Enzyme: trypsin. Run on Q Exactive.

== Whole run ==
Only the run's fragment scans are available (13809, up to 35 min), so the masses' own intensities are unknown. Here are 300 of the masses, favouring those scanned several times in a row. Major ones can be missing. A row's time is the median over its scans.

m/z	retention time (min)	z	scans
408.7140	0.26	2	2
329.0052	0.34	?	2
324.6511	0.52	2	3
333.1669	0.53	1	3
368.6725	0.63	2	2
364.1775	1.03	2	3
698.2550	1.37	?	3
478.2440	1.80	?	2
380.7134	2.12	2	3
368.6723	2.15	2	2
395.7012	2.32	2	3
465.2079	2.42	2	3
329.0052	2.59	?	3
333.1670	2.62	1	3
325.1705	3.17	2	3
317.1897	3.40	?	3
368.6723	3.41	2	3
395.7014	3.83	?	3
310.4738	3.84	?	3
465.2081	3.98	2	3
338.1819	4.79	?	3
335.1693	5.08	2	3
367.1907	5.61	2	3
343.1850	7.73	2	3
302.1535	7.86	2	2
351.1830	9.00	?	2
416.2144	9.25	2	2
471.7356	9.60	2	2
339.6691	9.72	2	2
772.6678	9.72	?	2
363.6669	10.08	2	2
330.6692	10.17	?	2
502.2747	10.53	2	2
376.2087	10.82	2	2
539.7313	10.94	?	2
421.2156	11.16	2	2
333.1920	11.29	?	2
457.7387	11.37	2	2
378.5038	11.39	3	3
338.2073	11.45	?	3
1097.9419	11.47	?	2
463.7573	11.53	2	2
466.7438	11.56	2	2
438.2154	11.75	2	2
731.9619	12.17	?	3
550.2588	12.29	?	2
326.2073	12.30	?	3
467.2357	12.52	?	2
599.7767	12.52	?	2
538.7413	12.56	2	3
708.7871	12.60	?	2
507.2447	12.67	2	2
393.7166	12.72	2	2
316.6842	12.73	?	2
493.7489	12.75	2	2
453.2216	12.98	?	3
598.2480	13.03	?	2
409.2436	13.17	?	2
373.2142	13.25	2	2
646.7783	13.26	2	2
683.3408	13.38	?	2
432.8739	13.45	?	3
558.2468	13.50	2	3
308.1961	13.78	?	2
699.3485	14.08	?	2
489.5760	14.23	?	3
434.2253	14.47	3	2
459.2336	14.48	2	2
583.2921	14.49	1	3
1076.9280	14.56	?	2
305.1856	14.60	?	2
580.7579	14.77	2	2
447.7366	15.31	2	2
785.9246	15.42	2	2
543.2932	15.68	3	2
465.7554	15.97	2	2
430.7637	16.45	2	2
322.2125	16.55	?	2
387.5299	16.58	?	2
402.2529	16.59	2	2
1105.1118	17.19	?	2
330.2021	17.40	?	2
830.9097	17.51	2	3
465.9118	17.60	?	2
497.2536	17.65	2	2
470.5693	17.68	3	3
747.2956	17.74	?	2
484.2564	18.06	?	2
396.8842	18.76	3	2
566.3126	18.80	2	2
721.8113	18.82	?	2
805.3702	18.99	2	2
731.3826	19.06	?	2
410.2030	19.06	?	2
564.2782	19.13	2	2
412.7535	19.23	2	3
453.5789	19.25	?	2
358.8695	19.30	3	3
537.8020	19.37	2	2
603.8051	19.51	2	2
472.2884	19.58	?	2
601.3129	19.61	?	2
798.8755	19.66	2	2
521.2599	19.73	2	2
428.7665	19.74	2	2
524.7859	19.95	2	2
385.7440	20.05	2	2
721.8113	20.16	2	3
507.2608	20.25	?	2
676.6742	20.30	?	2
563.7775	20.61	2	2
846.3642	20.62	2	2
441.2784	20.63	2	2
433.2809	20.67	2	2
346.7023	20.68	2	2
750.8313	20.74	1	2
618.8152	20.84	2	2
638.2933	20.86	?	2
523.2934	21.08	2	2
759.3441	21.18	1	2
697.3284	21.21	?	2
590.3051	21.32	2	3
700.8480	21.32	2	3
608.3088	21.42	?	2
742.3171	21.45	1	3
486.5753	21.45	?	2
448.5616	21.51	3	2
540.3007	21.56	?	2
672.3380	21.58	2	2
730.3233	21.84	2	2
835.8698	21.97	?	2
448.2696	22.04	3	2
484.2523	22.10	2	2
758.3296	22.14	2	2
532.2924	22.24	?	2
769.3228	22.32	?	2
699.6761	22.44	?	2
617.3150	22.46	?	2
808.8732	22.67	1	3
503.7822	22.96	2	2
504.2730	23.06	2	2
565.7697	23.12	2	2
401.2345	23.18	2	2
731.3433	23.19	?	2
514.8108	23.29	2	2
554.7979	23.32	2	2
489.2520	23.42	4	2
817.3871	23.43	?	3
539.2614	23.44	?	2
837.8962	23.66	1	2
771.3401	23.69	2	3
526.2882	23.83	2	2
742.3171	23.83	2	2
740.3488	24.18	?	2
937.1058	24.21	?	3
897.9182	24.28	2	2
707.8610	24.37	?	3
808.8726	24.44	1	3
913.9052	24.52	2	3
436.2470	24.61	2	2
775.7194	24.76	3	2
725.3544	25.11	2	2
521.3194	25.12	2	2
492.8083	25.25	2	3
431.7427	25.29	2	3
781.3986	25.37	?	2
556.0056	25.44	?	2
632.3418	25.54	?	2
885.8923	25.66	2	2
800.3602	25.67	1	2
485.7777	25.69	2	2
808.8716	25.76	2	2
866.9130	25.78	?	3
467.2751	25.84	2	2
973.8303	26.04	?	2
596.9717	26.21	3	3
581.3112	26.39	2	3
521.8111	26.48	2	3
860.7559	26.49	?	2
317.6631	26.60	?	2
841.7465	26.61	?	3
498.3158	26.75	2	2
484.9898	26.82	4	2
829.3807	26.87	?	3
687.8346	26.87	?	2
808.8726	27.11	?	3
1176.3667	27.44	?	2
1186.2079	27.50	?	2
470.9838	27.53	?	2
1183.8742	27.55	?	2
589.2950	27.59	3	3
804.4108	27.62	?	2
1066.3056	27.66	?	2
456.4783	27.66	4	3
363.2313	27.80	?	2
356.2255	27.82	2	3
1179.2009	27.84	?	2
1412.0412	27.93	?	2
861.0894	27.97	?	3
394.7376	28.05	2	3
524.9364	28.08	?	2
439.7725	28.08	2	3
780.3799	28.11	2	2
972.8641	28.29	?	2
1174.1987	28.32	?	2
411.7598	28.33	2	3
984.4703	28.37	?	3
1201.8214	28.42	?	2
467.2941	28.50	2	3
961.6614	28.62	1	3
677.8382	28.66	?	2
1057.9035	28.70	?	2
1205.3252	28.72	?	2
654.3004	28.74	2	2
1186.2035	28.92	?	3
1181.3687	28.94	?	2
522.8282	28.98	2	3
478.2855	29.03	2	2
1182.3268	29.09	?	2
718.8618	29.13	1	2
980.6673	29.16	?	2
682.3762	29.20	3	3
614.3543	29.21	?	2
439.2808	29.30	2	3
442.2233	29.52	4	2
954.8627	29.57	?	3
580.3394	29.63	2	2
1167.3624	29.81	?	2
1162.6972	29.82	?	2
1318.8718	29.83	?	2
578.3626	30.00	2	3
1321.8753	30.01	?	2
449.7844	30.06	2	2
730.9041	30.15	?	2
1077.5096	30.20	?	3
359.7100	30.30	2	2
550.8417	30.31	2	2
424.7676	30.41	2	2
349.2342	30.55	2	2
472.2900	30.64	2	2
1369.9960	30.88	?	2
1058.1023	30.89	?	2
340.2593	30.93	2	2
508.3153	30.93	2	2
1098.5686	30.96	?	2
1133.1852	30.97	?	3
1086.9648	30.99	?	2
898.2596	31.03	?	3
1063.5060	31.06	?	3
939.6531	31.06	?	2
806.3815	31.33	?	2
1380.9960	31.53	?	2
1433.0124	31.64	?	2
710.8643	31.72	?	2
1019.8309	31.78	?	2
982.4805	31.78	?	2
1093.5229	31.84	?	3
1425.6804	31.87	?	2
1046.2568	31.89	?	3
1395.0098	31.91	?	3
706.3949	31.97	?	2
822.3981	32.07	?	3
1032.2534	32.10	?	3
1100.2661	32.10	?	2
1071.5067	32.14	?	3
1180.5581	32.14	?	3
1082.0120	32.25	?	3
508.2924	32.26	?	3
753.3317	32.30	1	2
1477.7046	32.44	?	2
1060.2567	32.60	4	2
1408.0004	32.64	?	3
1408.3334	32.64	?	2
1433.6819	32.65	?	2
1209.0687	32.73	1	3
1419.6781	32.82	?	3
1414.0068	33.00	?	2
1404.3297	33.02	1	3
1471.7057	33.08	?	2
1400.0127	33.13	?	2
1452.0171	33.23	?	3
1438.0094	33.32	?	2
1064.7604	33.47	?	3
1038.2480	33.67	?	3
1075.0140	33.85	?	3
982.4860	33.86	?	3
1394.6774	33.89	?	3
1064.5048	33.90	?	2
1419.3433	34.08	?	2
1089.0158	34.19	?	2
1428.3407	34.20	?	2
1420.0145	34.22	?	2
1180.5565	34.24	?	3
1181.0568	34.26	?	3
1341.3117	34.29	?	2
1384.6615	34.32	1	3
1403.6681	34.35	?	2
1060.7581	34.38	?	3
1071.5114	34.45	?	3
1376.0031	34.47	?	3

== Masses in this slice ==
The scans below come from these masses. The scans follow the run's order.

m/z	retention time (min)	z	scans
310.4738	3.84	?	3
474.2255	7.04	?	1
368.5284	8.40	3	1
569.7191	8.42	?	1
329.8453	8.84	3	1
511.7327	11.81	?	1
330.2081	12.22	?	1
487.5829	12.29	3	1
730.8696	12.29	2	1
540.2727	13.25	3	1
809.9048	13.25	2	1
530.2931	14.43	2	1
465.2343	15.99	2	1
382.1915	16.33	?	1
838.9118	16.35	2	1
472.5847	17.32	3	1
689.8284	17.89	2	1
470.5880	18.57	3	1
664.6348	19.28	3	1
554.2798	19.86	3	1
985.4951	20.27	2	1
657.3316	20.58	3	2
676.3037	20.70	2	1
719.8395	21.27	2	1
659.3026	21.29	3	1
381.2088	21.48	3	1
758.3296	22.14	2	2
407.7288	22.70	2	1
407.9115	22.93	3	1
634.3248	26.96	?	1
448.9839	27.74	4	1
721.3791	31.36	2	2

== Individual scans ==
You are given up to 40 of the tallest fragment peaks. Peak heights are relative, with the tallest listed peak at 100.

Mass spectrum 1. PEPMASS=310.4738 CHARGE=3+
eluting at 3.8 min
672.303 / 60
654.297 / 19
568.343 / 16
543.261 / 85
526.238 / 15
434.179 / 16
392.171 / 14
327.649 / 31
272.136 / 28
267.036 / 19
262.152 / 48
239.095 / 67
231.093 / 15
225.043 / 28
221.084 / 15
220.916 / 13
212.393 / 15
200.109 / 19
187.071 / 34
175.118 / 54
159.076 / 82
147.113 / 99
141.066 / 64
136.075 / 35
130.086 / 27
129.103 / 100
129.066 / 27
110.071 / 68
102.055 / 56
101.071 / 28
Proposed peptide: AGEEGSHSR (99%)
Ions assigned:
m/z 175.12: y1 +R
m/z 262.15: y2 +S
m/z 200.11: y3 2+ +H
m/z 543.26: y5 +GS
m/z 272.14: y5 2+
m/z 672.30: y6 +E
m/z 129.07: b2 +AG
m/z 526.24: y5-NH3
m/z 654.30: y6-H2O
m/z 327.65: y6-H2O 2+
m/z 392.17: y7-H2O 2+
m/z 101.07: a2
m/z 159.08: GE-CO internal
m/z 187.07: GE internal
m/z 102.06: imm E
m/z 110.07: imm H

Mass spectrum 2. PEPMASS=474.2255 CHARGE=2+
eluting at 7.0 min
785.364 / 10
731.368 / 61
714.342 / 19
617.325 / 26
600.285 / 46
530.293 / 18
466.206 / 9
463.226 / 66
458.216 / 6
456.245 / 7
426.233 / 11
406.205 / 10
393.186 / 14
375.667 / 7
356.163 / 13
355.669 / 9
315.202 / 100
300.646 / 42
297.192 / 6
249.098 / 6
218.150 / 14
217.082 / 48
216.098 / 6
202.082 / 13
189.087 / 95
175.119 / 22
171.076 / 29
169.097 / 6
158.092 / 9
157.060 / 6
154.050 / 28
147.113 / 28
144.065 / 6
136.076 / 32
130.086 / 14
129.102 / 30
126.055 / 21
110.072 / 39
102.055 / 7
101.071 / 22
Proposed peptide: SENSSQPAK (99%)
Ions assigned:
m/z 147.11: y1 +K
m/z 218.15: y2 +A
m/z 315.20: y3 +P
m/z 530.29: y5 +SQ
m/z 617.33: y6 +S
m/z 731.37: y7 +N
m/z 217.08: b2 +SE
m/z 129.10: y1-H2O
m/z 130.09: y1-NH3
m/z 297.19: y3-H2O
m/z 426.23: y4-NH3
m/z 714.34: y7-NH3
m/z 189.09: a2
m/z 169.10: PA internal
m/z 202.08: NS internal
m/z 216.10: SQ internal
m/z 101.07: imm Q
m/z 102.06: imm E

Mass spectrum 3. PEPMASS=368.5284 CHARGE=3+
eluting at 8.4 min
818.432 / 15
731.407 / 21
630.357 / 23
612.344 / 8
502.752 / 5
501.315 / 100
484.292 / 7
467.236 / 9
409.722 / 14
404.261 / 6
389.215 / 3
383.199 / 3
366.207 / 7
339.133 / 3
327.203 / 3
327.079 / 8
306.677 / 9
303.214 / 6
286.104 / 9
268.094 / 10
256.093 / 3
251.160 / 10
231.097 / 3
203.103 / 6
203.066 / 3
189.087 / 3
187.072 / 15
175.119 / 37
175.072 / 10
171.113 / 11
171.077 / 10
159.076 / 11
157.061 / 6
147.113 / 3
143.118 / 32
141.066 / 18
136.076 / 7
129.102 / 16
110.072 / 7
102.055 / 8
Proposed peptide: VADSTEPTKR (99%)
Ions assigned:
m/z 175.12: y1 +R
m/z 303.21: y2 +K
m/z 404.26: y3 +T
m/z 501.32: y4 +P
m/z 251.16: y4 2+
m/z 630.36: y5 +E
m/z 731.41: y6 +T
m/z 366.21: y6 2+
m/z 818.43: y7 +S
m/z 409.72: y7 2+
m/z 467.24: y8 2+ +D
m/z 502.75: y9 2+ +A
m/z 171.11: b2 +VA
m/z 484.29: y4-NH3
m/z 612.34: y5-H2O
m/z 306.68: y5-H2O 2+
m/z 143.12: a2
m/z 159.08: AD-CO internal
m/z 171.08: ST-H2O internal
m/z 175.07: DS-CO internal
m/z 187.07: AD internal
m/z 189.09: ST internal
m/z 203.07: DS internal
m/z 203.10: TE-CO internal
m/z 231.10: TE internal
m/z 327.20: PTK internal
m/z 102.06: imm E

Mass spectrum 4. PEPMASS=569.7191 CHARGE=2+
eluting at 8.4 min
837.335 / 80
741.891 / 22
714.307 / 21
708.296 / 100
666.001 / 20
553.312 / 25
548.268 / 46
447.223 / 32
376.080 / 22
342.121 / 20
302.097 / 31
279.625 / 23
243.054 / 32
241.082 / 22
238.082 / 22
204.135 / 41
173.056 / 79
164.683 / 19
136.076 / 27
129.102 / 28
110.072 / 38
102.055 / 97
Proposed peptide: DGEEC[Carbamidomethyl]TNEGK (99%)
Ions assigned:
m/z 204.14: y2 +GK
m/z 447.22: y4 +NE
m/z 548.27: y5 +T
m/z 708.30: y6 +C[Carbamidomethyl]
m/z 837.34: y7 +E
m/z 173.06: b2 +DG
m/z 302.10: b3 +E
m/z 129.10: y1-H2O
m/z 102.06: imm E

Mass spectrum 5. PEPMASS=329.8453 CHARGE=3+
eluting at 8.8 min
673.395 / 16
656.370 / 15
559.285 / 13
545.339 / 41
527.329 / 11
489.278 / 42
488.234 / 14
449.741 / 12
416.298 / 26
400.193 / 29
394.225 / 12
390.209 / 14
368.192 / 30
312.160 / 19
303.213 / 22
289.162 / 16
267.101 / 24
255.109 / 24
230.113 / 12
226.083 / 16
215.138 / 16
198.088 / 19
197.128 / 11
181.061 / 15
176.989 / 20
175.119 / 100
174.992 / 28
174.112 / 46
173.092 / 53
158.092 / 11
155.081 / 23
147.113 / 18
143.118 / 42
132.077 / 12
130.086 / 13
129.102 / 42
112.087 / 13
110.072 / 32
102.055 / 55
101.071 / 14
Proposed peptide: AENQELKR (99%)
Ions assigned:
m/z 175.12: y1 +R
m/z 303.21: y2 +K
m/z 416.30: y3 +L
m/z 545.34: y4 +E
m/z 673.40: y5 +Q
m/z 394.23: y6 2+ +N
m/z 158.09: y1-NH3
m/z 527.33: y4-H2O
m/z 656.37: y5-NH3
m/z 449.74: y7-H2O 2+
m/z 173.09: a2
m/z 101.07: imm Q
m/z 102.06: imm E
m/z 112.09: imm R-NH3

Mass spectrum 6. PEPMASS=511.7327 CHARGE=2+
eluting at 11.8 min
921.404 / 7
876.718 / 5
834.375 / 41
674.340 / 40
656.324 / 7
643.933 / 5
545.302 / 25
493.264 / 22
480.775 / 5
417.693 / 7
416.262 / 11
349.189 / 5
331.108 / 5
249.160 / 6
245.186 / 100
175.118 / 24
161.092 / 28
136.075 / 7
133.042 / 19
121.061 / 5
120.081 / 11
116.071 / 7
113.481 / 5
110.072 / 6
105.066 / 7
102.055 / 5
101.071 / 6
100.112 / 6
Proposed peptide: TSC[Carbamidomethyl]EEQIR (99%)
Ions assigned:
m/z 175.12: y1 +R
m/z 416.26: y3 +QI
m/z 545.30: y4 +E
m/z 674.34: y5 +E
m/z 834.38: y6 +C[Carbamidomethyl]
m/z 417.69: y6 2+
m/z 921.40: y7 +S
m/z 656.32: y5-H2O
m/z 331.11: b3-H2O
m/z 161.09: a2
m/z 101.07: imm Q
m/z 102.06: imm E
m/z 133.04: imm C(cam)

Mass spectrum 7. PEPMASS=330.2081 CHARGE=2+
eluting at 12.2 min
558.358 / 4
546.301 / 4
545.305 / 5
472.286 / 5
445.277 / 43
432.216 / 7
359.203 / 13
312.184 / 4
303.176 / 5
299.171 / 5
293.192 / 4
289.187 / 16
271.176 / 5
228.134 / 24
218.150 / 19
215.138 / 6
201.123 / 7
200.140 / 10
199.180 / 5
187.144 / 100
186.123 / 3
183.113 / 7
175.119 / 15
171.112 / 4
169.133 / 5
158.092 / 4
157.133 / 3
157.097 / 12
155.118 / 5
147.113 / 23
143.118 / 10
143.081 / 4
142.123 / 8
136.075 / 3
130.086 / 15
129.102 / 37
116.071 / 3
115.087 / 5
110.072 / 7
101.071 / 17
Proposed peptide: TIGVAAK (95%)
Ions assigned:
m/z 147.11: y1 +K
m/z 218.15: y2 +A
m/z 289.19: y3 +A
m/z 445.28: y5 +GV
m/z 558.36: y6 +I
m/z 215.14: b2 +TI
m/z 129.10: y1-H2O
m/z 130.09: y1-NH3
m/z 200.14: y2-H2O
m/z 201.12: y2-NH3
m/z 271.18: y3-H2O
m/z 187.14: a2
m/z 115.09: AA-CO internal
m/z 143.08: AA internal
m/z 143.12: IG-CO internal
m/z 157.10: GV internal
m/z 171.11: IG internal
m/z 228.13: GVA internal
m/z 299.17: GVAA internal

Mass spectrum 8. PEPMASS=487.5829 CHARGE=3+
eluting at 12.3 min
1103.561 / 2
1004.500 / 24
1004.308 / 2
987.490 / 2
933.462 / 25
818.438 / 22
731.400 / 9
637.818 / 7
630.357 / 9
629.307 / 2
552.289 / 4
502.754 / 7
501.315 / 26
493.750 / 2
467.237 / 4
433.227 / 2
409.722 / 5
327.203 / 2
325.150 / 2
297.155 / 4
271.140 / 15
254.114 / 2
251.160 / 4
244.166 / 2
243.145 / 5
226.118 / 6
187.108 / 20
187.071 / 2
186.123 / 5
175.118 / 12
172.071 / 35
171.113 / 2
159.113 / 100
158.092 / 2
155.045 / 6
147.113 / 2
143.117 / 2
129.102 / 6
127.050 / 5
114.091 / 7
Against scan 3, the neutral mass is about 357.16 Da heavier. Recurring here: that scan's y4, y4 2+, y5, y6, y7, y7 2+, y8 2+ and y9 2+.
Proposed peptide: SVGNVADSTEPTKR (99%)
Ions assigned:
m/z 175.12: y1 +R
m/z 501.32: y4 +PTK
m/z 251.16: y4 2+
m/z 630.36: y5 +E
m/z 731.40: y6 +T
m/z 818.44: y7 +S
m/z 409.72: y7 2+
m/z 933.46: y8 +D
m/z 467.24: y8 2+
m/z 1004.50: y9 +A
m/z 502.75: y9 2+
m/z 1103.56: y10 +V
m/z 552.29: y10 2+
m/z 637.82: y12 2+ +GN
m/z 187.11: b2 +SV
m/z 158.09: y1-NH3
m/z 493.75: y9-H2O 2+
m/z 629.31: y12-NH3 2+
m/z 226.12: b3-H2O
m/z 159.11: a2
m/z 143.12: VA-CO internal
m/z 171.11: VA internal
m/z 172.07: GN internal
m/z 187.07: AD internal
m/z 271.14: VGN internal
m/z 327.20: PTK internal

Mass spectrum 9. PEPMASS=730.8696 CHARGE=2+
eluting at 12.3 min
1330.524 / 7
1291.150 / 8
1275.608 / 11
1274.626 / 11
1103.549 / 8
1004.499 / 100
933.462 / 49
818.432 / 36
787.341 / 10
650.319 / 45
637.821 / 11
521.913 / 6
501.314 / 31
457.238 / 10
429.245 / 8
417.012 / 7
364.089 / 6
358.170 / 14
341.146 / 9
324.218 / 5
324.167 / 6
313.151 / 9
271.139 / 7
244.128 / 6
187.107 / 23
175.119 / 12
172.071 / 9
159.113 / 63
Same neutral mass as scan 8, at another charge and at about the same time. Shared peaks include scan 8's b2, y1, y4, y7, y8, y9 and y12 2+.
Proposed peptide: SVGNVADSTEPTKR (99%)
Ions assigned:
m/z 175.12: y1 +R
m/z 501.31: y4 +PTK
m/z 818.43: y7 +STE
m/z 933.46: y8 +D
m/z 1004.50: y9 +A
m/z 1274.63: y12 +GNV
m/z 637.82: y12 2+
m/z 187.11: b2 +SV
m/z 244.13: b3 +G
m/z 358.17: b4 +N
m/z 457.24: b5 +V
m/z 341.15: b4-NH3
m/z 159.11: a2
m/z 429.25: a5
m/z 172.07: GN internal
m/z 271.14: VGN internal

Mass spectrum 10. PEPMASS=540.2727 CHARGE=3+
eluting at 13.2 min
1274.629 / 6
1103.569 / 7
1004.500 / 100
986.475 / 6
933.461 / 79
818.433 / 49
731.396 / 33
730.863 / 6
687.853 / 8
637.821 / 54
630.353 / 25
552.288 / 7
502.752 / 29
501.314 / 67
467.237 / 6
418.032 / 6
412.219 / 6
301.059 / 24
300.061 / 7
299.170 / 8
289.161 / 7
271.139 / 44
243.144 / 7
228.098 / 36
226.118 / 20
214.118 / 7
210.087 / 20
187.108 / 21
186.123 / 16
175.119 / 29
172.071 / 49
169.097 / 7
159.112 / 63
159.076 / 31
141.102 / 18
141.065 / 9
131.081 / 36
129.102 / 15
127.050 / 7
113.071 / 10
Relative to scan 8, this peptide measures about 158.07 Da heavier. The peaks in common include that scan's y7, y8, y8 2+, y9, y9 2+, y10, y10 2+ and y12 2+.
Proposed peptide: ASSVGNVADSTEPTKR (99%)
Ions assigned:
m/z 175.12: y1 +R
m/z 501.31: y4 +PTK
m/z 630.35: y5 +E
m/z 731.40: y6 +T
m/z 818.43: y7 +S
m/z 933.46: y8 +D
m/z 467.24: y8 2+
m/z 1004.50: y9 +A
m/z 502.75: y9 2+
m/z 1103.57: y10 +V
m/z 552.29: y10 2+
m/z 1274.63: y12 +GN
m/z 637.82: y12 2+
m/z 730.86: y14 2+ +SV
m/z 159.08: b2 +AS
m/z 141.07: b2-H2O
m/z 228.10: b3-H2O
m/z 131.08: a2
m/z 159.11: SV-CO internal
m/z 169.10: SV-H2O internal
m/z 172.07: GN internal
m/z 186.12: NV-CO internal
m/z 187.11: SV internal
m/z 214.12: NV internal
m/z 271.14: VGN internal

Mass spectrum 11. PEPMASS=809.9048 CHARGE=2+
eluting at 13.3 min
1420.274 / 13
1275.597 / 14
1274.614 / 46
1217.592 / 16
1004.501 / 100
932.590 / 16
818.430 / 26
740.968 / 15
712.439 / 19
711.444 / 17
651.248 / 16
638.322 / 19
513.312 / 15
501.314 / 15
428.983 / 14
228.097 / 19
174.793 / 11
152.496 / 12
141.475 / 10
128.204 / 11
The same neutral mass as scan 10, in a different charge state and at about the same time. The peaks in common include scan 10's y4, y7, y9 and y12.
Proposed peptide: ASSVGNVADSTEPTKR (90%)
Ions assigned:
m/z 501.31: y4
m/z 818.43: y7 +STE
m/z 1004.50: y9 +AD
m/z 1217.59: y11 +NV
m/z 1274.61: y12 +G
m/z 228.10: b3-H2O

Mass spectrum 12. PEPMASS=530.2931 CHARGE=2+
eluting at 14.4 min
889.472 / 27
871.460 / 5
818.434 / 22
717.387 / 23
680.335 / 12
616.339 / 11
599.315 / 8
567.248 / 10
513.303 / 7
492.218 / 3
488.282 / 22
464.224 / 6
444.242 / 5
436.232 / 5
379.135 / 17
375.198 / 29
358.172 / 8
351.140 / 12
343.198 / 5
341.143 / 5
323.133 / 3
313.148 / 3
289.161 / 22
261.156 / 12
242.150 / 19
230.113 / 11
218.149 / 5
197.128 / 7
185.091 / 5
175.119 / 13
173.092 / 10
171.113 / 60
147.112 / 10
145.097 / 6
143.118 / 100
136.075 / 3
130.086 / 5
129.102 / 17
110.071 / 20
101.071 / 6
Proposed peptide: GLATTQINNK (99%)
Ions assigned:
m/z 147.11: y1 +K
m/z 261.16: y2 +N
m/z 375.20: y3 +N
m/z 488.28: y4 +I
m/z 616.34: y5 +Q
m/z 717.39: y6 +T
m/z 818.43: y7 +T
m/z 889.47: y8 +A
m/z 171.11: b2 +GL
m/z 242.15: b3 +A
m/z 343.20: b4 +T
m/z 444.24: b5 +T
m/z 129.10: y1-H2O
m/z 130.09: y1-NH3
m/z 358.17: y3-NH3
m/z 599.32: y5-NH3
m/z 871.46: y8-H2O
m/z 436.23: y8-H2O 2+
m/z 143.12: a2
m/z 145.10: AT-CO internal
m/z 173.09: AT internal
m/z 230.11: TQ internal
m/z 101.07: imm Q

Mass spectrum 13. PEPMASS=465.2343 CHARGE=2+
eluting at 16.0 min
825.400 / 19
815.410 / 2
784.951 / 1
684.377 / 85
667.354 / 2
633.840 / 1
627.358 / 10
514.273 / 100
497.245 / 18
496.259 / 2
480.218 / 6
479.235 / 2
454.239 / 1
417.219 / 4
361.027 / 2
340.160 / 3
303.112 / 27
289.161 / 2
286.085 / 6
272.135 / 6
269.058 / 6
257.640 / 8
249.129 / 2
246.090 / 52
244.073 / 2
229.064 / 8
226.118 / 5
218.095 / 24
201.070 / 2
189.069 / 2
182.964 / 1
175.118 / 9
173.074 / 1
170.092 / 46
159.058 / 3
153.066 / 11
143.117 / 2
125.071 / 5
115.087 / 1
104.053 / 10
Proposed peptide: NMGLPQNR (99%)
Ions assigned:
m/z 175.12: y1 +R
m/z 289.16: y2 +N
m/z 417.22: y3 +Q
m/z 514.27: y4 +P
m/z 257.64: y4 2+
m/z 627.36: y5 +L
m/z 684.38: y6 +G
m/z 815.41: y7 +M
m/z 246.09: b2 +NM
m/z 303.11: b3 +G
m/z 272.14: y2-NH3
m/z 496.26: y4-H2O
m/z 497.25: y4-NH3
m/z 249.13: y4-NH3 2+
m/z 667.35: y6-NH3
m/z 229.06: b2-NH3
m/z 286.09: b3-NH3
m/z 218.10: a2
m/z 189.07: MG internal
m/z 226.12: PQ internal
m/z 340.16: PQN internal
m/z 104.05: imm M

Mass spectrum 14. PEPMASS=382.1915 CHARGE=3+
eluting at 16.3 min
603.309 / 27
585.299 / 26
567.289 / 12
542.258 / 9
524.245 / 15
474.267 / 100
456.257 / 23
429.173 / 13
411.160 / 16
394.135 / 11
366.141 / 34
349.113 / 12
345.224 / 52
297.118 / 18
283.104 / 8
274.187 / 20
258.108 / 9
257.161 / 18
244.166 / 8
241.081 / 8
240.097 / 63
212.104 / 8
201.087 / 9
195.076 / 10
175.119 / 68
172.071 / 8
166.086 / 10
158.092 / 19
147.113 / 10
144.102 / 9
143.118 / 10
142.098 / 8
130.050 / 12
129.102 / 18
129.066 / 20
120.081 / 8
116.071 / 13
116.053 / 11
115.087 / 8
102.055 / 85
Proposed peptide: EQGNIEEAVR (99%)
Ions assigned:
m/z 175.12: y1 +R
m/z 274.19: y2 +V
m/z 345.22: y3 +A
m/z 474.27: y4 +E
m/z 603.31: y5 +E
m/z 258.11: b2 +EQ
m/z 429.17: b4 +GN
m/z 542.26: b5 +I
m/z 158.09: y1-NH3
m/z 257.16: y2-NH3
m/z 456.26: y4-H2O
m/z 585.30: y5-H2O
m/z 240.10: b2-H2O
m/z 241.08: b2-NH3
m/z 297.12: b3-H2O
m/z 411.16: b4-H2O
m/z 524.25: b5-H2O
m/z 102.06: a1
m/z 172.07: GN internal
m/z 201.09: EA internal

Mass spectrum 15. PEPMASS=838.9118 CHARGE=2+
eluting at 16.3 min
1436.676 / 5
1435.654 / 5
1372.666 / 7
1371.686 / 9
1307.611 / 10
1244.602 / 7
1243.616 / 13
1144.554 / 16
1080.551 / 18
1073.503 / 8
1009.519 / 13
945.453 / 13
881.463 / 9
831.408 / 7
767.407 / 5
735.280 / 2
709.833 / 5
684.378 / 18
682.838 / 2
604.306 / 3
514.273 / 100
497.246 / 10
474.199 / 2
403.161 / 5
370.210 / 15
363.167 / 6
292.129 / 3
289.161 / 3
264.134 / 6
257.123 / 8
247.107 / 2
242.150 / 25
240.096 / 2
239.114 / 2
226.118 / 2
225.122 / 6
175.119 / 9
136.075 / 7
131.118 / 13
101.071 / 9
Compared with scan 13, the neutral mass is about 747.35 Da heavier. Recurring here: scan 13's y1, y2, y4 and y6.
Proposed peptide: IQQYAQNM[Oxidation]GLPQNR (99%)
Ions assigned:
m/z 175.12: y1 +R
m/z 289.16: y2 +N
m/z 514.27: y4 +PQ
m/z 684.38: y6 +GL
m/z 831.41: y7 +M[Oxidation]
m/z 945.45: y8 +N
m/z 1073.50: y9 +Q
m/z 1144.55: y10 +A
m/z 1307.61: y11 +Y
m/z 1435.65: y12 +Q
m/z 242.15: b2 +IQ
m/z 370.21: b3 +Q
m/z 604.31: b5 +YA
m/z 497.25: y4-NH3
m/z 881.46: y8-CH4SO
m/z 1009.52: y9-CH4SO
m/z 1080.55: y10-CH4SO
m/z 1243.62: y11-CH4SO
m/z 709.83: y12-NH3 2+
m/z 225.12: b2-NH3
m/z 226.12: PQ internal
m/z 257.12: QQ internal
m/z 264.13: QY-CO internal
m/z 292.13: QY internal
m/z 363.17: QYA internal
m/z 101.07: imm Q
m/z 136.08: imm Y

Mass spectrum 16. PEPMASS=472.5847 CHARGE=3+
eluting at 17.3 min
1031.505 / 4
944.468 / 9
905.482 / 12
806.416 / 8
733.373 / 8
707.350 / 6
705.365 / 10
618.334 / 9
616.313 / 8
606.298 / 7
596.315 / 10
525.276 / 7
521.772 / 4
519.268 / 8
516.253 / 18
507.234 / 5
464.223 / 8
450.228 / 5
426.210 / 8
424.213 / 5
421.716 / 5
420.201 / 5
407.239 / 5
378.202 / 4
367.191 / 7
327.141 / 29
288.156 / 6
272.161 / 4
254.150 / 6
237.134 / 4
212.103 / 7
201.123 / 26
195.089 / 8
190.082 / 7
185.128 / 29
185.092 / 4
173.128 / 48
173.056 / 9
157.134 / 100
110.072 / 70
Proposed peptide: ALSLSPNHAVVHGN (99%)
Ions assigned:
m/z 190.08: y2 +GN
m/z 327.14: y3 +H
m/z 426.21: y4 +V
m/z 525.28: y5 +V
m/z 596.32: y6 +A
m/z 733.37: y7 +H
m/z 367.19: y7 2+
m/z 424.21: y8 2+ +N
m/z 944.47: y9 +P
m/z 1031.51: y10 +S
m/z 516.25: y10 2+
m/z 616.31: y12 2+ +SL
m/z 185.13: b2 +AL
m/z 272.16: b3 +S
m/z 173.06: y2-NH3
m/z 464.22: y9-NH3 2+
m/z 254.15: b3-H2O
m/z 157.13: a2
m/z 173.13: LS-CO internal
m/z 185.09: SP internal
m/z 195.09: HG internal
m/z 201.12: LS internal
m/z 212.10: PN internal
m/z 237.13: VH internal
m/z 288.16: SLS internal
m/z 407.24: HAVV internal
m/z 420.20: PNHA internal
m/z 519.27: PNHAV internal
m/z 618.33: PNHAVV internal
m/z 110.07: imm H

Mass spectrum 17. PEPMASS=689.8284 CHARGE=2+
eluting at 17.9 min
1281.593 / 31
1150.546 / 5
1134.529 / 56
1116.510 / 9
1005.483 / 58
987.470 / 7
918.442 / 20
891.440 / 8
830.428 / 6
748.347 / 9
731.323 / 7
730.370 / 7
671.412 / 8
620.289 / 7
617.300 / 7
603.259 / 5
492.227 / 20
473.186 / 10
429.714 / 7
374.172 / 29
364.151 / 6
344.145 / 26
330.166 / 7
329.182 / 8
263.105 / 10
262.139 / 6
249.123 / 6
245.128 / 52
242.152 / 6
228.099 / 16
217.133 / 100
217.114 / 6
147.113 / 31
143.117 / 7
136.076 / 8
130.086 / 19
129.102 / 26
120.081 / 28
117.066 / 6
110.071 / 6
Proposed peptide: PFESGLQQTEDK (99%)
Ions assigned:
m/z 147.11: y1 +K
m/z 262.14: y2 +D
m/z 492.23: y4 +TE
m/z 620.29: y5 +Q
m/z 748.35: y6 +Q
m/z 918.44: y8 +GL
m/z 1005.48: y9 +S
m/z 1134.53: y10 +E
m/z 1281.59: y11 +F
m/z 245.13: b2 +PF
m/z 374.17: b3 +E
m/z 129.10: y1-H2O
m/z 130.09: y1-NH3
m/z 603.26: y5-NH3
m/z 731.32: y6-NH3
m/z 987.47: y9-H2O
m/z 1116.51: y10-H2O
m/z 217.13: a2
m/z 242.15: LQ internal
m/z 364.15: FES internal
m/z 120.08: imm F

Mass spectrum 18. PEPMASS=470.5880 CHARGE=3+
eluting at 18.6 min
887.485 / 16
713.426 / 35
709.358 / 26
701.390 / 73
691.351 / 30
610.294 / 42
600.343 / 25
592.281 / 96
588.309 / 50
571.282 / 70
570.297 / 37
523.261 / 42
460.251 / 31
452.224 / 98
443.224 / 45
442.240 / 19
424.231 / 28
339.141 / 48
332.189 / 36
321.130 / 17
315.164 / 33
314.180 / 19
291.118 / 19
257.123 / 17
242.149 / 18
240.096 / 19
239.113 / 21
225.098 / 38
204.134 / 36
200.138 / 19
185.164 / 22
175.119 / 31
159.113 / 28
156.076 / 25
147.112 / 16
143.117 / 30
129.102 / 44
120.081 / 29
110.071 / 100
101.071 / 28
Proposed peptide: HSNLASVLQQQGK (99%)
Ions assigned:
m/z 147.11: y1 +K
m/z 204.13: y2 +G
m/z 332.19: y3 +Q
m/z 460.25: y4 +Q
m/z 588.31: y5 +Q
m/z 701.39: y6 +L
m/z 887.49: y8 +SV
m/z 225.10: b2 +HS
m/z 339.14: b3 +N
m/z 452.22: b4 +L
m/z 523.26: b5 +A
m/z 610.29: b6 +S
m/z 709.36: b7 +V
m/z 129.10: y1-H2O
m/z 314.18: y3-H2O
m/z 315.16: y3-NH3
m/z 442.24: y4-H2O
m/z 443.22: y4-NH3
m/z 571.28: y5-NH3
m/z 321.13: b3-H2O
m/z 592.28: b6-H2O
m/z 691.35: b7-H2O
m/z 424.23: a4
m/z 242.15: LQ internal
m/z 257.12: QQ internal
m/z 101.07: imm Q
m/z 110.07: imm H

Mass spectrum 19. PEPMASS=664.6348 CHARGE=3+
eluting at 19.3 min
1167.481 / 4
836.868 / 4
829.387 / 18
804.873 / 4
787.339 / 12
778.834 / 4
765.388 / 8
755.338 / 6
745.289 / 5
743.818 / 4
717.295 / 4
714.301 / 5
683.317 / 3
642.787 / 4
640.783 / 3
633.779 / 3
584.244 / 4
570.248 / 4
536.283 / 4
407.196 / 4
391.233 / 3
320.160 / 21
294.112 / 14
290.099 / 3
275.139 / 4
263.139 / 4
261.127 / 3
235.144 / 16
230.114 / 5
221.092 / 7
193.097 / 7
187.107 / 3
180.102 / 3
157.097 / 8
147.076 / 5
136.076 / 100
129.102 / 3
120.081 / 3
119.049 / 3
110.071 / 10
Proposed peptide: VGYVSSDFGNHPTSHLM[Oxidation]Q (99%)
Ions assigned:
m/z 147.08: y1 +Q
m/z 294.11: y2 +M[Oxidation]
m/z 407.20: y3 +L
m/z 829.39: y7
m/z 642.79: y11 2+
m/z 743.82: y13 2+ +SD
m/z 787.34: y14 2+ +S
m/z 836.87: y15 2+ +V
m/z 157.10: b2 +VG
m/z 320.16: b3 +Y
m/z 230.11: y2-CH4SO
m/z 765.39: y7-CH4SO
m/z 755.34: y14-CH4SO 2+
m/z 804.87: y15-CH4SO 2+
m/z 129.10: a2
m/z 187.11: VS internal
m/z 193.10: GY-CO internal
m/z 221.09: GY internal
m/z 235.14: YV-CO internal
m/z 261.13: LM[Oxidation] internal
m/z 263.14: YV internal
m/z 290.10: SSD internal
m/z 536.28: PTSHL internal
m/z 683.32: PTSHLM[Oxidation] internal
m/z 110.07: imm H
m/z 120.08: imm F
m/z 136.08: imm Y

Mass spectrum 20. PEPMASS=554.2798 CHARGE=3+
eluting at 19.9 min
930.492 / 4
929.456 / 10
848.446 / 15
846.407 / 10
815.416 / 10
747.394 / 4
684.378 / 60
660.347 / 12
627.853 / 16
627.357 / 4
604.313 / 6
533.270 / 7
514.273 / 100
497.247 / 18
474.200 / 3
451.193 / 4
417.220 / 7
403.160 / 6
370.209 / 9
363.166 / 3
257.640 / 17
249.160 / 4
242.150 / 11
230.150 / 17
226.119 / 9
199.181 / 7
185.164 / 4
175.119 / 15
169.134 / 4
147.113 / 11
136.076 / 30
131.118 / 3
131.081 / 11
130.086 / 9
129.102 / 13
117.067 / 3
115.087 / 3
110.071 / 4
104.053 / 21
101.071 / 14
Relative to scan 15, this peptide measures about 15.99 Da lighter. Shared peaks include that scan's b2, b3, b5, y1, y4 and y6. Shifted by that mass: scan 15's y7 to 815.42, y8 to 929.46.
Proposed peptide: IQQYAQNMGLPQNR (99%)
Ions assigned:
m/z 175.12: y1 +R
m/z 417.22: y3 +QN
m/z 514.27: y4 +P
m/z 257.64: y4 2+
m/z 627.36: y5 +L
m/z 684.38: y6 +G
m/z 815.42: y7 +M
m/z 929.46: y8 +N
m/z 242.15: b2 +IQ
m/z 370.21: b3 +Q
m/z 533.27: b4 +Y
m/z 604.31: b5 +A
m/z 846.41: b7 +QN
m/z 497.25: y4-NH3
m/z 226.12: PQ internal
m/z 363.17: QYA internal
m/z 101.07: imm Q
m/z 104.05: imm M
m/z 136.08: imm Y

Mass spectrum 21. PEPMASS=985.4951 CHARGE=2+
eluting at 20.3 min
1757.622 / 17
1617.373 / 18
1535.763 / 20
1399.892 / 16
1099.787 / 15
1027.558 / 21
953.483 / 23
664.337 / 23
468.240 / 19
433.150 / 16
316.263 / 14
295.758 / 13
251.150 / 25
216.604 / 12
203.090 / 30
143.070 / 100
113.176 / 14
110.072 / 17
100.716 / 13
Proposed peptide: IHQDGIHILVNM[Oxidation]N[Deamidated]GYTK (55%)
Ions assigned:
m/z 468.24: y4
m/z 251.15: b2 +IH
m/z 664.34: b6
m/z 1027.56: b9 +HIL
m/z 110.07: imm H

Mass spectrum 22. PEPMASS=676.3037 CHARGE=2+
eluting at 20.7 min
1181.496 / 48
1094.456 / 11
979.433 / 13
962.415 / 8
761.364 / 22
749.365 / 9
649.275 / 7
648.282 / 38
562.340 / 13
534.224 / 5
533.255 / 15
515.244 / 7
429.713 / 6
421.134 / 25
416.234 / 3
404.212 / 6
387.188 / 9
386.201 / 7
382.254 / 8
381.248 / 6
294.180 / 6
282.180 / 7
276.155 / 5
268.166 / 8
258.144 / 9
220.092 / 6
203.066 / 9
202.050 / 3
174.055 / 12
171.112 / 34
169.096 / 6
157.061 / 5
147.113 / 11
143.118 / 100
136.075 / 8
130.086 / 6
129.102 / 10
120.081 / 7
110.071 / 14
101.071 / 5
Proposed peptide: none found

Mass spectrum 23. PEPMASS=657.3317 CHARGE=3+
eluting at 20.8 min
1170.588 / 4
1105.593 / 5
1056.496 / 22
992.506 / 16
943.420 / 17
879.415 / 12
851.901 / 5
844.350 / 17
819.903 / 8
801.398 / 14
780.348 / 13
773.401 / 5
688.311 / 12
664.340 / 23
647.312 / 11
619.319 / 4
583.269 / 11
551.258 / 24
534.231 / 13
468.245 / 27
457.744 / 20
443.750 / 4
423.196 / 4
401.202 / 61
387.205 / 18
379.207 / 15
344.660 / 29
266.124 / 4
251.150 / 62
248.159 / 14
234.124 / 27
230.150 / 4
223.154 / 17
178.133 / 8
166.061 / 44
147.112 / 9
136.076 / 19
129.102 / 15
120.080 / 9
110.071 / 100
Proposed peptide: IHQDGIHILVNM[Oxidation]N[Deamidated]GYTK (98%)
Ions assigned:
m/z 147.11: y1 +K
m/z 248.16: y2 +T
m/z 468.25: y4 +GY
m/z 583.27: y5 +N[Deamidated]
m/z 844.35: y7 +NM[Oxidation]
m/z 943.42: y8 +V
m/z 1056.50: y9 +L
m/z 251.15: b2 +IH
m/z 379.21: b3 +Q
m/z 551.26: b5 +DG
m/z 664.34: b6 +I
m/z 801.40: b7 +H
m/z 401.20: b7 2+
m/z 457.74: b8 2+ +I
m/z 129.10: y1-H2O
m/z 230.15: y2-H2O
m/z 780.35: y7-CH4SO
m/z 879.42: y8-CH4SO
m/z 992.51: y9-CH4SO
m/z 1105.59: y10-CH4SO
m/z 851.90: y15-NH3 2+
m/z 534.23: b5-NH3
m/z 647.31: b6-NH3
m/z 223.15: a2
m/z 773.40: a7
m/z 266.12: HQ internal
m/z 423.20: DGIH internal
m/z 110.07: imm H
m/z 136.08: imm Y

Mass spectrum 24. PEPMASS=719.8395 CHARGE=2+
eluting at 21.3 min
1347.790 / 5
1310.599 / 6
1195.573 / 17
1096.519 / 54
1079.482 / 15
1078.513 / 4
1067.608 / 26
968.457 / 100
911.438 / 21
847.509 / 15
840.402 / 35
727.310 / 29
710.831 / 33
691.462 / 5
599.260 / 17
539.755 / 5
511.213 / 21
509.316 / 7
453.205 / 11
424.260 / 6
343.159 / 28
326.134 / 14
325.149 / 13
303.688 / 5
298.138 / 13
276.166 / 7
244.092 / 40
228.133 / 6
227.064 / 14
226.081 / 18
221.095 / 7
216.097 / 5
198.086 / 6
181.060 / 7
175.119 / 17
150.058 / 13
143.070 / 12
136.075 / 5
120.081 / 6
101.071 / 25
Proposed peptide: QDVQGALQC[Carbamidomethyl]YTR (99%)
Ions assigned:
m/z 175.12: y1 +R
m/z 276.17: y2 +T
m/z 599.26: y4 +C[Carbamidomethyl]Y
m/z 727.31: y5 +Q
m/z 840.40: y6 +L
m/z 911.44: y7 +A
m/z 968.46: y8 +G
m/z 1096.52: y9 +Q
m/z 1195.57: y10 +V
m/z 1310.60: y11 +D
m/z 244.09: b2 +QD
m/z 343.16: b3 +V
m/z 1078.51: y9-H2O
m/z 1079.48: y9-NH3
m/z 539.76: y9-H2O 2+
m/z 226.08: b2-H2O
m/z 227.06: b2-NH3
m/z 325.15: b3-H2O
m/z 326.13: b3-NH3
m/z 453.21: b4-H2O
m/z 511.21: b5-NH3
m/z 101.07: a1
m/z 216.10: a2
m/z 710.83: parent-H2O 2+
m/z 228.13: VQ internal
m/z 136.08: imm Y

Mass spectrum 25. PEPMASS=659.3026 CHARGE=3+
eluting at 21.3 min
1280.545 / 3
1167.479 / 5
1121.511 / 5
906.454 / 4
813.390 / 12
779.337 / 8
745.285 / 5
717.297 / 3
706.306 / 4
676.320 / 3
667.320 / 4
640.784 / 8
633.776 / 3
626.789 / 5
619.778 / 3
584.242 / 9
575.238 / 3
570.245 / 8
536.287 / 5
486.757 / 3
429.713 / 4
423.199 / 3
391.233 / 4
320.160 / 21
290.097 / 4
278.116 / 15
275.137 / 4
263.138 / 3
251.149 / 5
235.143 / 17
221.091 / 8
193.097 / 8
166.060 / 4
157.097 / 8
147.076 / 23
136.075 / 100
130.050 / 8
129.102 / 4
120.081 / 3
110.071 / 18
Against scan 19, this peptide measures about 16.00 Da lighter. The peaks in common include scan 19's b2, b3 and y1. Moved by the same mass, divided by the ion's charge: scan 19's y2 to 278.12, y7 to 813.39, y14 2+ to 779.34.
Proposed peptide: VGYVSSDFGNHPTSHLMQ (90%)
Ions assigned:
m/z 147.08: y1 +Q
m/z 278.12: y2 +M
m/z 813.39: y7
m/z 1121.51: y10 +GNH
m/z 779.34: y14 2+
m/z 157.10: b2 +VG
m/z 320.16: b3 +Y
m/z 130.05: y1-NH3
m/z 129.10: a2
m/z 193.10: GY-CO internal
m/z 221.09: GY internal
m/z 235.14: YV-CO internal
m/z 251.15: HL internal
m/z 263.14: YV internal
m/z 290.10: SSD internal
m/z 423.20: HPTS internal
m/z 667.32: PTSHLM internal
m/z 110.07: imm H
m/z 120.08: imm F
m/z 136.08: imm Y

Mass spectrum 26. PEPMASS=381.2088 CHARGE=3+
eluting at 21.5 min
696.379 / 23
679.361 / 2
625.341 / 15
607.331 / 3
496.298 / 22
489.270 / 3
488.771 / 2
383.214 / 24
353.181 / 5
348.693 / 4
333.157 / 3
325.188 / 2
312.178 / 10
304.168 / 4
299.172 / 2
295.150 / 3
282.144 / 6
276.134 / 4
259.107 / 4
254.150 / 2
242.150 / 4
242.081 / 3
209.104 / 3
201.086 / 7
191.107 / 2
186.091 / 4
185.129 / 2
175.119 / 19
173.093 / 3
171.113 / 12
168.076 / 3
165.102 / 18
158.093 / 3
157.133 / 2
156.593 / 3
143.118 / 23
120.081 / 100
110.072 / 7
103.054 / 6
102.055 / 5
Proposed peptide: FQGLAELAHR (99%)
Ions assigned:
m/z 175.12: y1 +R
m/z 312.18: y2 +H
m/z 156.59: y2 2+
m/z 383.21: y3 +A
m/z 496.30: y4 +L
m/z 625.34: y5 +E
m/z 696.38: y6 +A
m/z 348.69: y6 2+
m/z 276.13: b2 +FQ
m/z 333.16: b3 +G
m/z 158.09: y1-NH3
m/z 295.15: y2-NH3
m/z 607.33: y5-H2O
m/z 304.17: y5-H2O 2+
m/z 488.77: y9-H2O 2+
m/z 259.11: b2-NH3
m/z 143.12: GL-CO internal
m/z 157.13: LA-CO internal
m/z 171.11: GL internal
m/z 173.09: AE-CO internal
m/z 185.13: LA internal
m/z 201.09: AE internal
m/z 209.10: AH internal
m/z 242.15: GLA internal
m/z 299.17: QGL internal
m/z 102.06: imm E
m/z 110.07: imm H
m/z 120.08: imm F

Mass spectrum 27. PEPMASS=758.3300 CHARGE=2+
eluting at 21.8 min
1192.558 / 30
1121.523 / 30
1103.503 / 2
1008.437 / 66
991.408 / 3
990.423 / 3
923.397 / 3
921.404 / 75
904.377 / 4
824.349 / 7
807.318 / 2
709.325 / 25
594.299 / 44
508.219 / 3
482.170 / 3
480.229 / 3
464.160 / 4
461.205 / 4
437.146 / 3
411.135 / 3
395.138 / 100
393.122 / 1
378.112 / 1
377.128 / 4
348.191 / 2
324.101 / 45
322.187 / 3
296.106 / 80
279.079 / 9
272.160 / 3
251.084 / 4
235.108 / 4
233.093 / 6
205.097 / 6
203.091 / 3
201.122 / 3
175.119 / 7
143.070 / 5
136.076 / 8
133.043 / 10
Proposed peptide: C[Carbamidomethyl]YALSPDDGTNFR (99%)
Ions assigned:
m/z 175.12: y1 +R
m/z 322.19: y2 +F
m/z 594.30: y5 +GTN
m/z 709.33: y6 +D
m/z 824.35: y7 +D
m/z 921.40: y8 +P
m/z 461.21: y8 2+
m/z 1008.44: y9 +S
m/z 1121.52: y10 +L
m/z 1192.56: y11 +A
m/z 324.10: b2 +C[Carbamidomethyl]Y
m/z 395.14: b3 +A
m/z 508.22: b4 +L
m/z 807.32: y7-NH3
m/z 904.38: y8-NH3
m/z 990.42: y9-H2O
m/z 991.41: y9-NH3
m/z 1103.50: y10-H2O
m/z 377.13: b3-H2O
m/z 133.04: a1
m/z 296.11: a2
m/z 480.23: a4
m/z 201.12: LS internal
m/z 235.11: YA internal
m/z 272.16: ALS internal
m/z 348.19: YAL internal
m/z 136.08: imm Y

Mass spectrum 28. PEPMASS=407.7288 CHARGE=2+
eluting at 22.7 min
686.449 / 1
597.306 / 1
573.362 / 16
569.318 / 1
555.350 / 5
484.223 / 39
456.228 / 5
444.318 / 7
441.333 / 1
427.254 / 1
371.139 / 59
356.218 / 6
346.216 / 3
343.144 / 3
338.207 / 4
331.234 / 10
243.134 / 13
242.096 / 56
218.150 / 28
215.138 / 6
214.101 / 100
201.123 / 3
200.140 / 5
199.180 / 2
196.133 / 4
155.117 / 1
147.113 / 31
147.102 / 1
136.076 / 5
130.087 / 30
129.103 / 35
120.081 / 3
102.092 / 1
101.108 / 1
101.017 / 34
Proposed peptide: [Gln->pyro-Glu]-QC[Carbamidomethyl]VLLAK (98%)
Ions assigned:
m/z 147.11: y1 +K
m/z 218.15: y2 +A
m/z 331.23: y3 +L
m/z 444.32: y4 +L
m/z 371.14: b3 +[Gln->pyro-Glu]-QC[Carbamidomethyl]V
m/z 484.22: b4 +L
m/z 597.31: b5 +L
m/z 129.10: y1-H2O
m/z 130.09: y1-NH3
m/z 200.14: y2-H2O
m/z 201.12: y2-NH3
m/z 343.14: a3
m/z 456.23: a4
m/z 101.11: imm K

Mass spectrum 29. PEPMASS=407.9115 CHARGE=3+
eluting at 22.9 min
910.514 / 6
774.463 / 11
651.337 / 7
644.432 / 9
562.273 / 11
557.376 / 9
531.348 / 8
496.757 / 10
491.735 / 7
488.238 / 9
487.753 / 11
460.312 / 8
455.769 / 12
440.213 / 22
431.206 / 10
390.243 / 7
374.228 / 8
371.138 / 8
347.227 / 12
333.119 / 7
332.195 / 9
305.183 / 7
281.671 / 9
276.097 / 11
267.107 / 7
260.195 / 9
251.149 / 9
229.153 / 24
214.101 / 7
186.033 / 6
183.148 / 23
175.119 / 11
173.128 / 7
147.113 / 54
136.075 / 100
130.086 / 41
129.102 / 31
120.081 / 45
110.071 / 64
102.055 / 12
Proposed peptide: TPLHEIALSIK (99%)
Ions assigned:
m/z 147.11: y1 +K
m/z 260.20: y2 +I
m/z 347.23: y3 +S
m/z 460.31: y4 +L
m/z 531.35: y5 +A
m/z 644.43: y6 +I
m/z 455.77: y8 2+ +HE
m/z 374.23: y10 3+ +PL
m/z 129.10: y1-H2O
m/z 130.09: y1-NH3
m/z 102.06: imm E
m/z 110.07: imm H

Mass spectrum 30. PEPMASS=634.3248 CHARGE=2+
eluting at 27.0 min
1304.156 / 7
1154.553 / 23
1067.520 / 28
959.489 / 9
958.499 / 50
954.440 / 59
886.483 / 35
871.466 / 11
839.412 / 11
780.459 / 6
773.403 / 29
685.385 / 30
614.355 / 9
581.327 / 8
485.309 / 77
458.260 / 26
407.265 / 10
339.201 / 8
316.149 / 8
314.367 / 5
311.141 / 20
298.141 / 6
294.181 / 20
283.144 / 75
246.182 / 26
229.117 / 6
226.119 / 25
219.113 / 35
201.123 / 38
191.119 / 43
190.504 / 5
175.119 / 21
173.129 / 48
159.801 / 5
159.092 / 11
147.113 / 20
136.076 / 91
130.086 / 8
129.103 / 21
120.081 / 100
Proposed peptide: LSLDEESSLFK (99%)
Ions assigned:
m/z 147.11: y1 +K
m/z 294.18: y2 +F
m/z 407.27: y3 +L
m/z 581.33: y5 +SS
m/z 839.41: y7 +EE
m/z 954.44: y8 +D
m/z 1067.52: y9 +L
m/z 1154.55: y10 +S
m/z 201.12: b2 +LS
m/z 129.10: y1-H2O
m/z 130.09: y1-NH3
m/z 173.13: a2
m/z 298.14: SLD-H2O internal
m/z 316.15: SLD internal
m/z 120.08: imm F

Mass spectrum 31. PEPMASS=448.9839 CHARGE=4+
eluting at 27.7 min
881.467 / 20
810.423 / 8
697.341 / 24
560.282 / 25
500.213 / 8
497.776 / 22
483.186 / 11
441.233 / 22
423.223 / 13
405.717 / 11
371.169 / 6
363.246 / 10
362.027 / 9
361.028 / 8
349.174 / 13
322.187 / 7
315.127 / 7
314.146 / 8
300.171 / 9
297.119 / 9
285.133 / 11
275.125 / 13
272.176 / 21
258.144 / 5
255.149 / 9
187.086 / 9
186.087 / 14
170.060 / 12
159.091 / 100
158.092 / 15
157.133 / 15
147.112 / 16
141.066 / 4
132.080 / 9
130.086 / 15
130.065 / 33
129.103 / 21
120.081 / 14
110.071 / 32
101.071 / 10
Proposed peptide: NAQGEIWLAIHHFEK (99%)
Ions assigned:
m/z 147.11: y1 +K
m/z 423.22: y3 +FE
m/z 560.28: y4 +H
m/z 697.34: y5 +H
m/z 349.17: y5 2+
m/z 810.42: y6 +I
m/z 405.72: y6 2+
m/z 881.47: y7 +A
m/z 441.23: y7 2+
m/z 497.78: y8 2+ +L
m/z 186.09: b2 +NA
m/z 314.15: b3 +Q
m/z 371.17: b4 +G
m/z 500.21: b5 +E
m/z 129.10: y1-H2O
m/z 130.09: y1-NH3
m/z 258.14: y2-H2O
m/z 297.12: b3-NH3
m/z 483.19: b5-NH3
m/z 158.09: a2
m/z 272.18: IW-CO internal
m/z 275.13: HH internal
m/z 285.13: HF internal
m/z 300.17: IW internal
m/z 315.13: QGE internal
m/z 322.19: AIH internal
m/z 101.07: imm Q
m/z 110.07: imm H
m/z 120.08: imm F
m/z 159.09: imm W

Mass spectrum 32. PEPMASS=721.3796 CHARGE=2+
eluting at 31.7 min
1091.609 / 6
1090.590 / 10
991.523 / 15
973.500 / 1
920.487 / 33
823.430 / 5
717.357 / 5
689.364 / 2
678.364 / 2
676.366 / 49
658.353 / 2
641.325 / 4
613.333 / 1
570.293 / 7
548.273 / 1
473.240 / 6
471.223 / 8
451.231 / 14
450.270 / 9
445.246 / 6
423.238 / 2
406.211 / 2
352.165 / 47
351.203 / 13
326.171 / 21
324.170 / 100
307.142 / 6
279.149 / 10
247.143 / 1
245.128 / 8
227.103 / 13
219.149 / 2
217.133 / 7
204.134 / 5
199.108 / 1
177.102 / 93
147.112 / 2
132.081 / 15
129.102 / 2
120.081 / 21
Proposed peptide: unassigned

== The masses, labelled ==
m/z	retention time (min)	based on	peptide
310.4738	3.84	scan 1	AGEEGSHSR
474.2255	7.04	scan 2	SENSSQPAK
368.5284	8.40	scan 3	VADSTEPTKR
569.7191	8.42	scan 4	DGEEC[Carbamidomethyl]TNEGK
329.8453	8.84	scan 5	AENQELKR
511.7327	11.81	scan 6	TSC[Carbamidomethyl]EEQIR
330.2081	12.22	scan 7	TIGVAAK
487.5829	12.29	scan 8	SVGNVADSTEPTKR
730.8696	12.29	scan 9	SVGNVADSTEPTKR
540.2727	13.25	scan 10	ASSVGNVADSTEPTKR
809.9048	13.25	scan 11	ASSVGNVADSTEPTKR
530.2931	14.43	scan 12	GLATTQINNK
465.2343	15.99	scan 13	NMGLPQNR
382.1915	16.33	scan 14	EQGNIEEAVR
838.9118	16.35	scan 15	IQQYAQNM[Oxidation]GLPQNR
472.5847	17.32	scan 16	ALSLSPNHAVVHGN
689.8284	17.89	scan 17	PFESGLQQTEDK
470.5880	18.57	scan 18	HSNLASVLQQQGK
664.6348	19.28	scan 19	VGYVSSDFGNHPTSHLM[Oxidation]Q
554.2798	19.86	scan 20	IQQYAQNMGLPQNR
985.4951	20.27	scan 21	IHQDGIHILVNM[Oxidation]N[Deamidated]GYTK (uncertain)
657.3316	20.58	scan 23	IHQDGIHILVNM[Oxidation]N[Deamidated]GYTK
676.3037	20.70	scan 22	unknown
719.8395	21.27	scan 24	QDVQGALQC[Carbamidomethyl]YTR
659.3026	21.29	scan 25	VGYVSSDFGNHPTSHLMQ
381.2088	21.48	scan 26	FQGLAELAHR
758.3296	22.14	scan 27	C[Carbamidomethyl]YALSPDDGTNFR
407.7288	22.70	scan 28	[Gln->pyro-Glu]-QC[Carbamidomethyl]VLLAK
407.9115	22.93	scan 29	TPLHEIALSIK
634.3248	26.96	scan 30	LSLDEESSLFK
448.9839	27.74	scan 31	NAQGEIWLAIHHFEK
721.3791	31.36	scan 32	unknown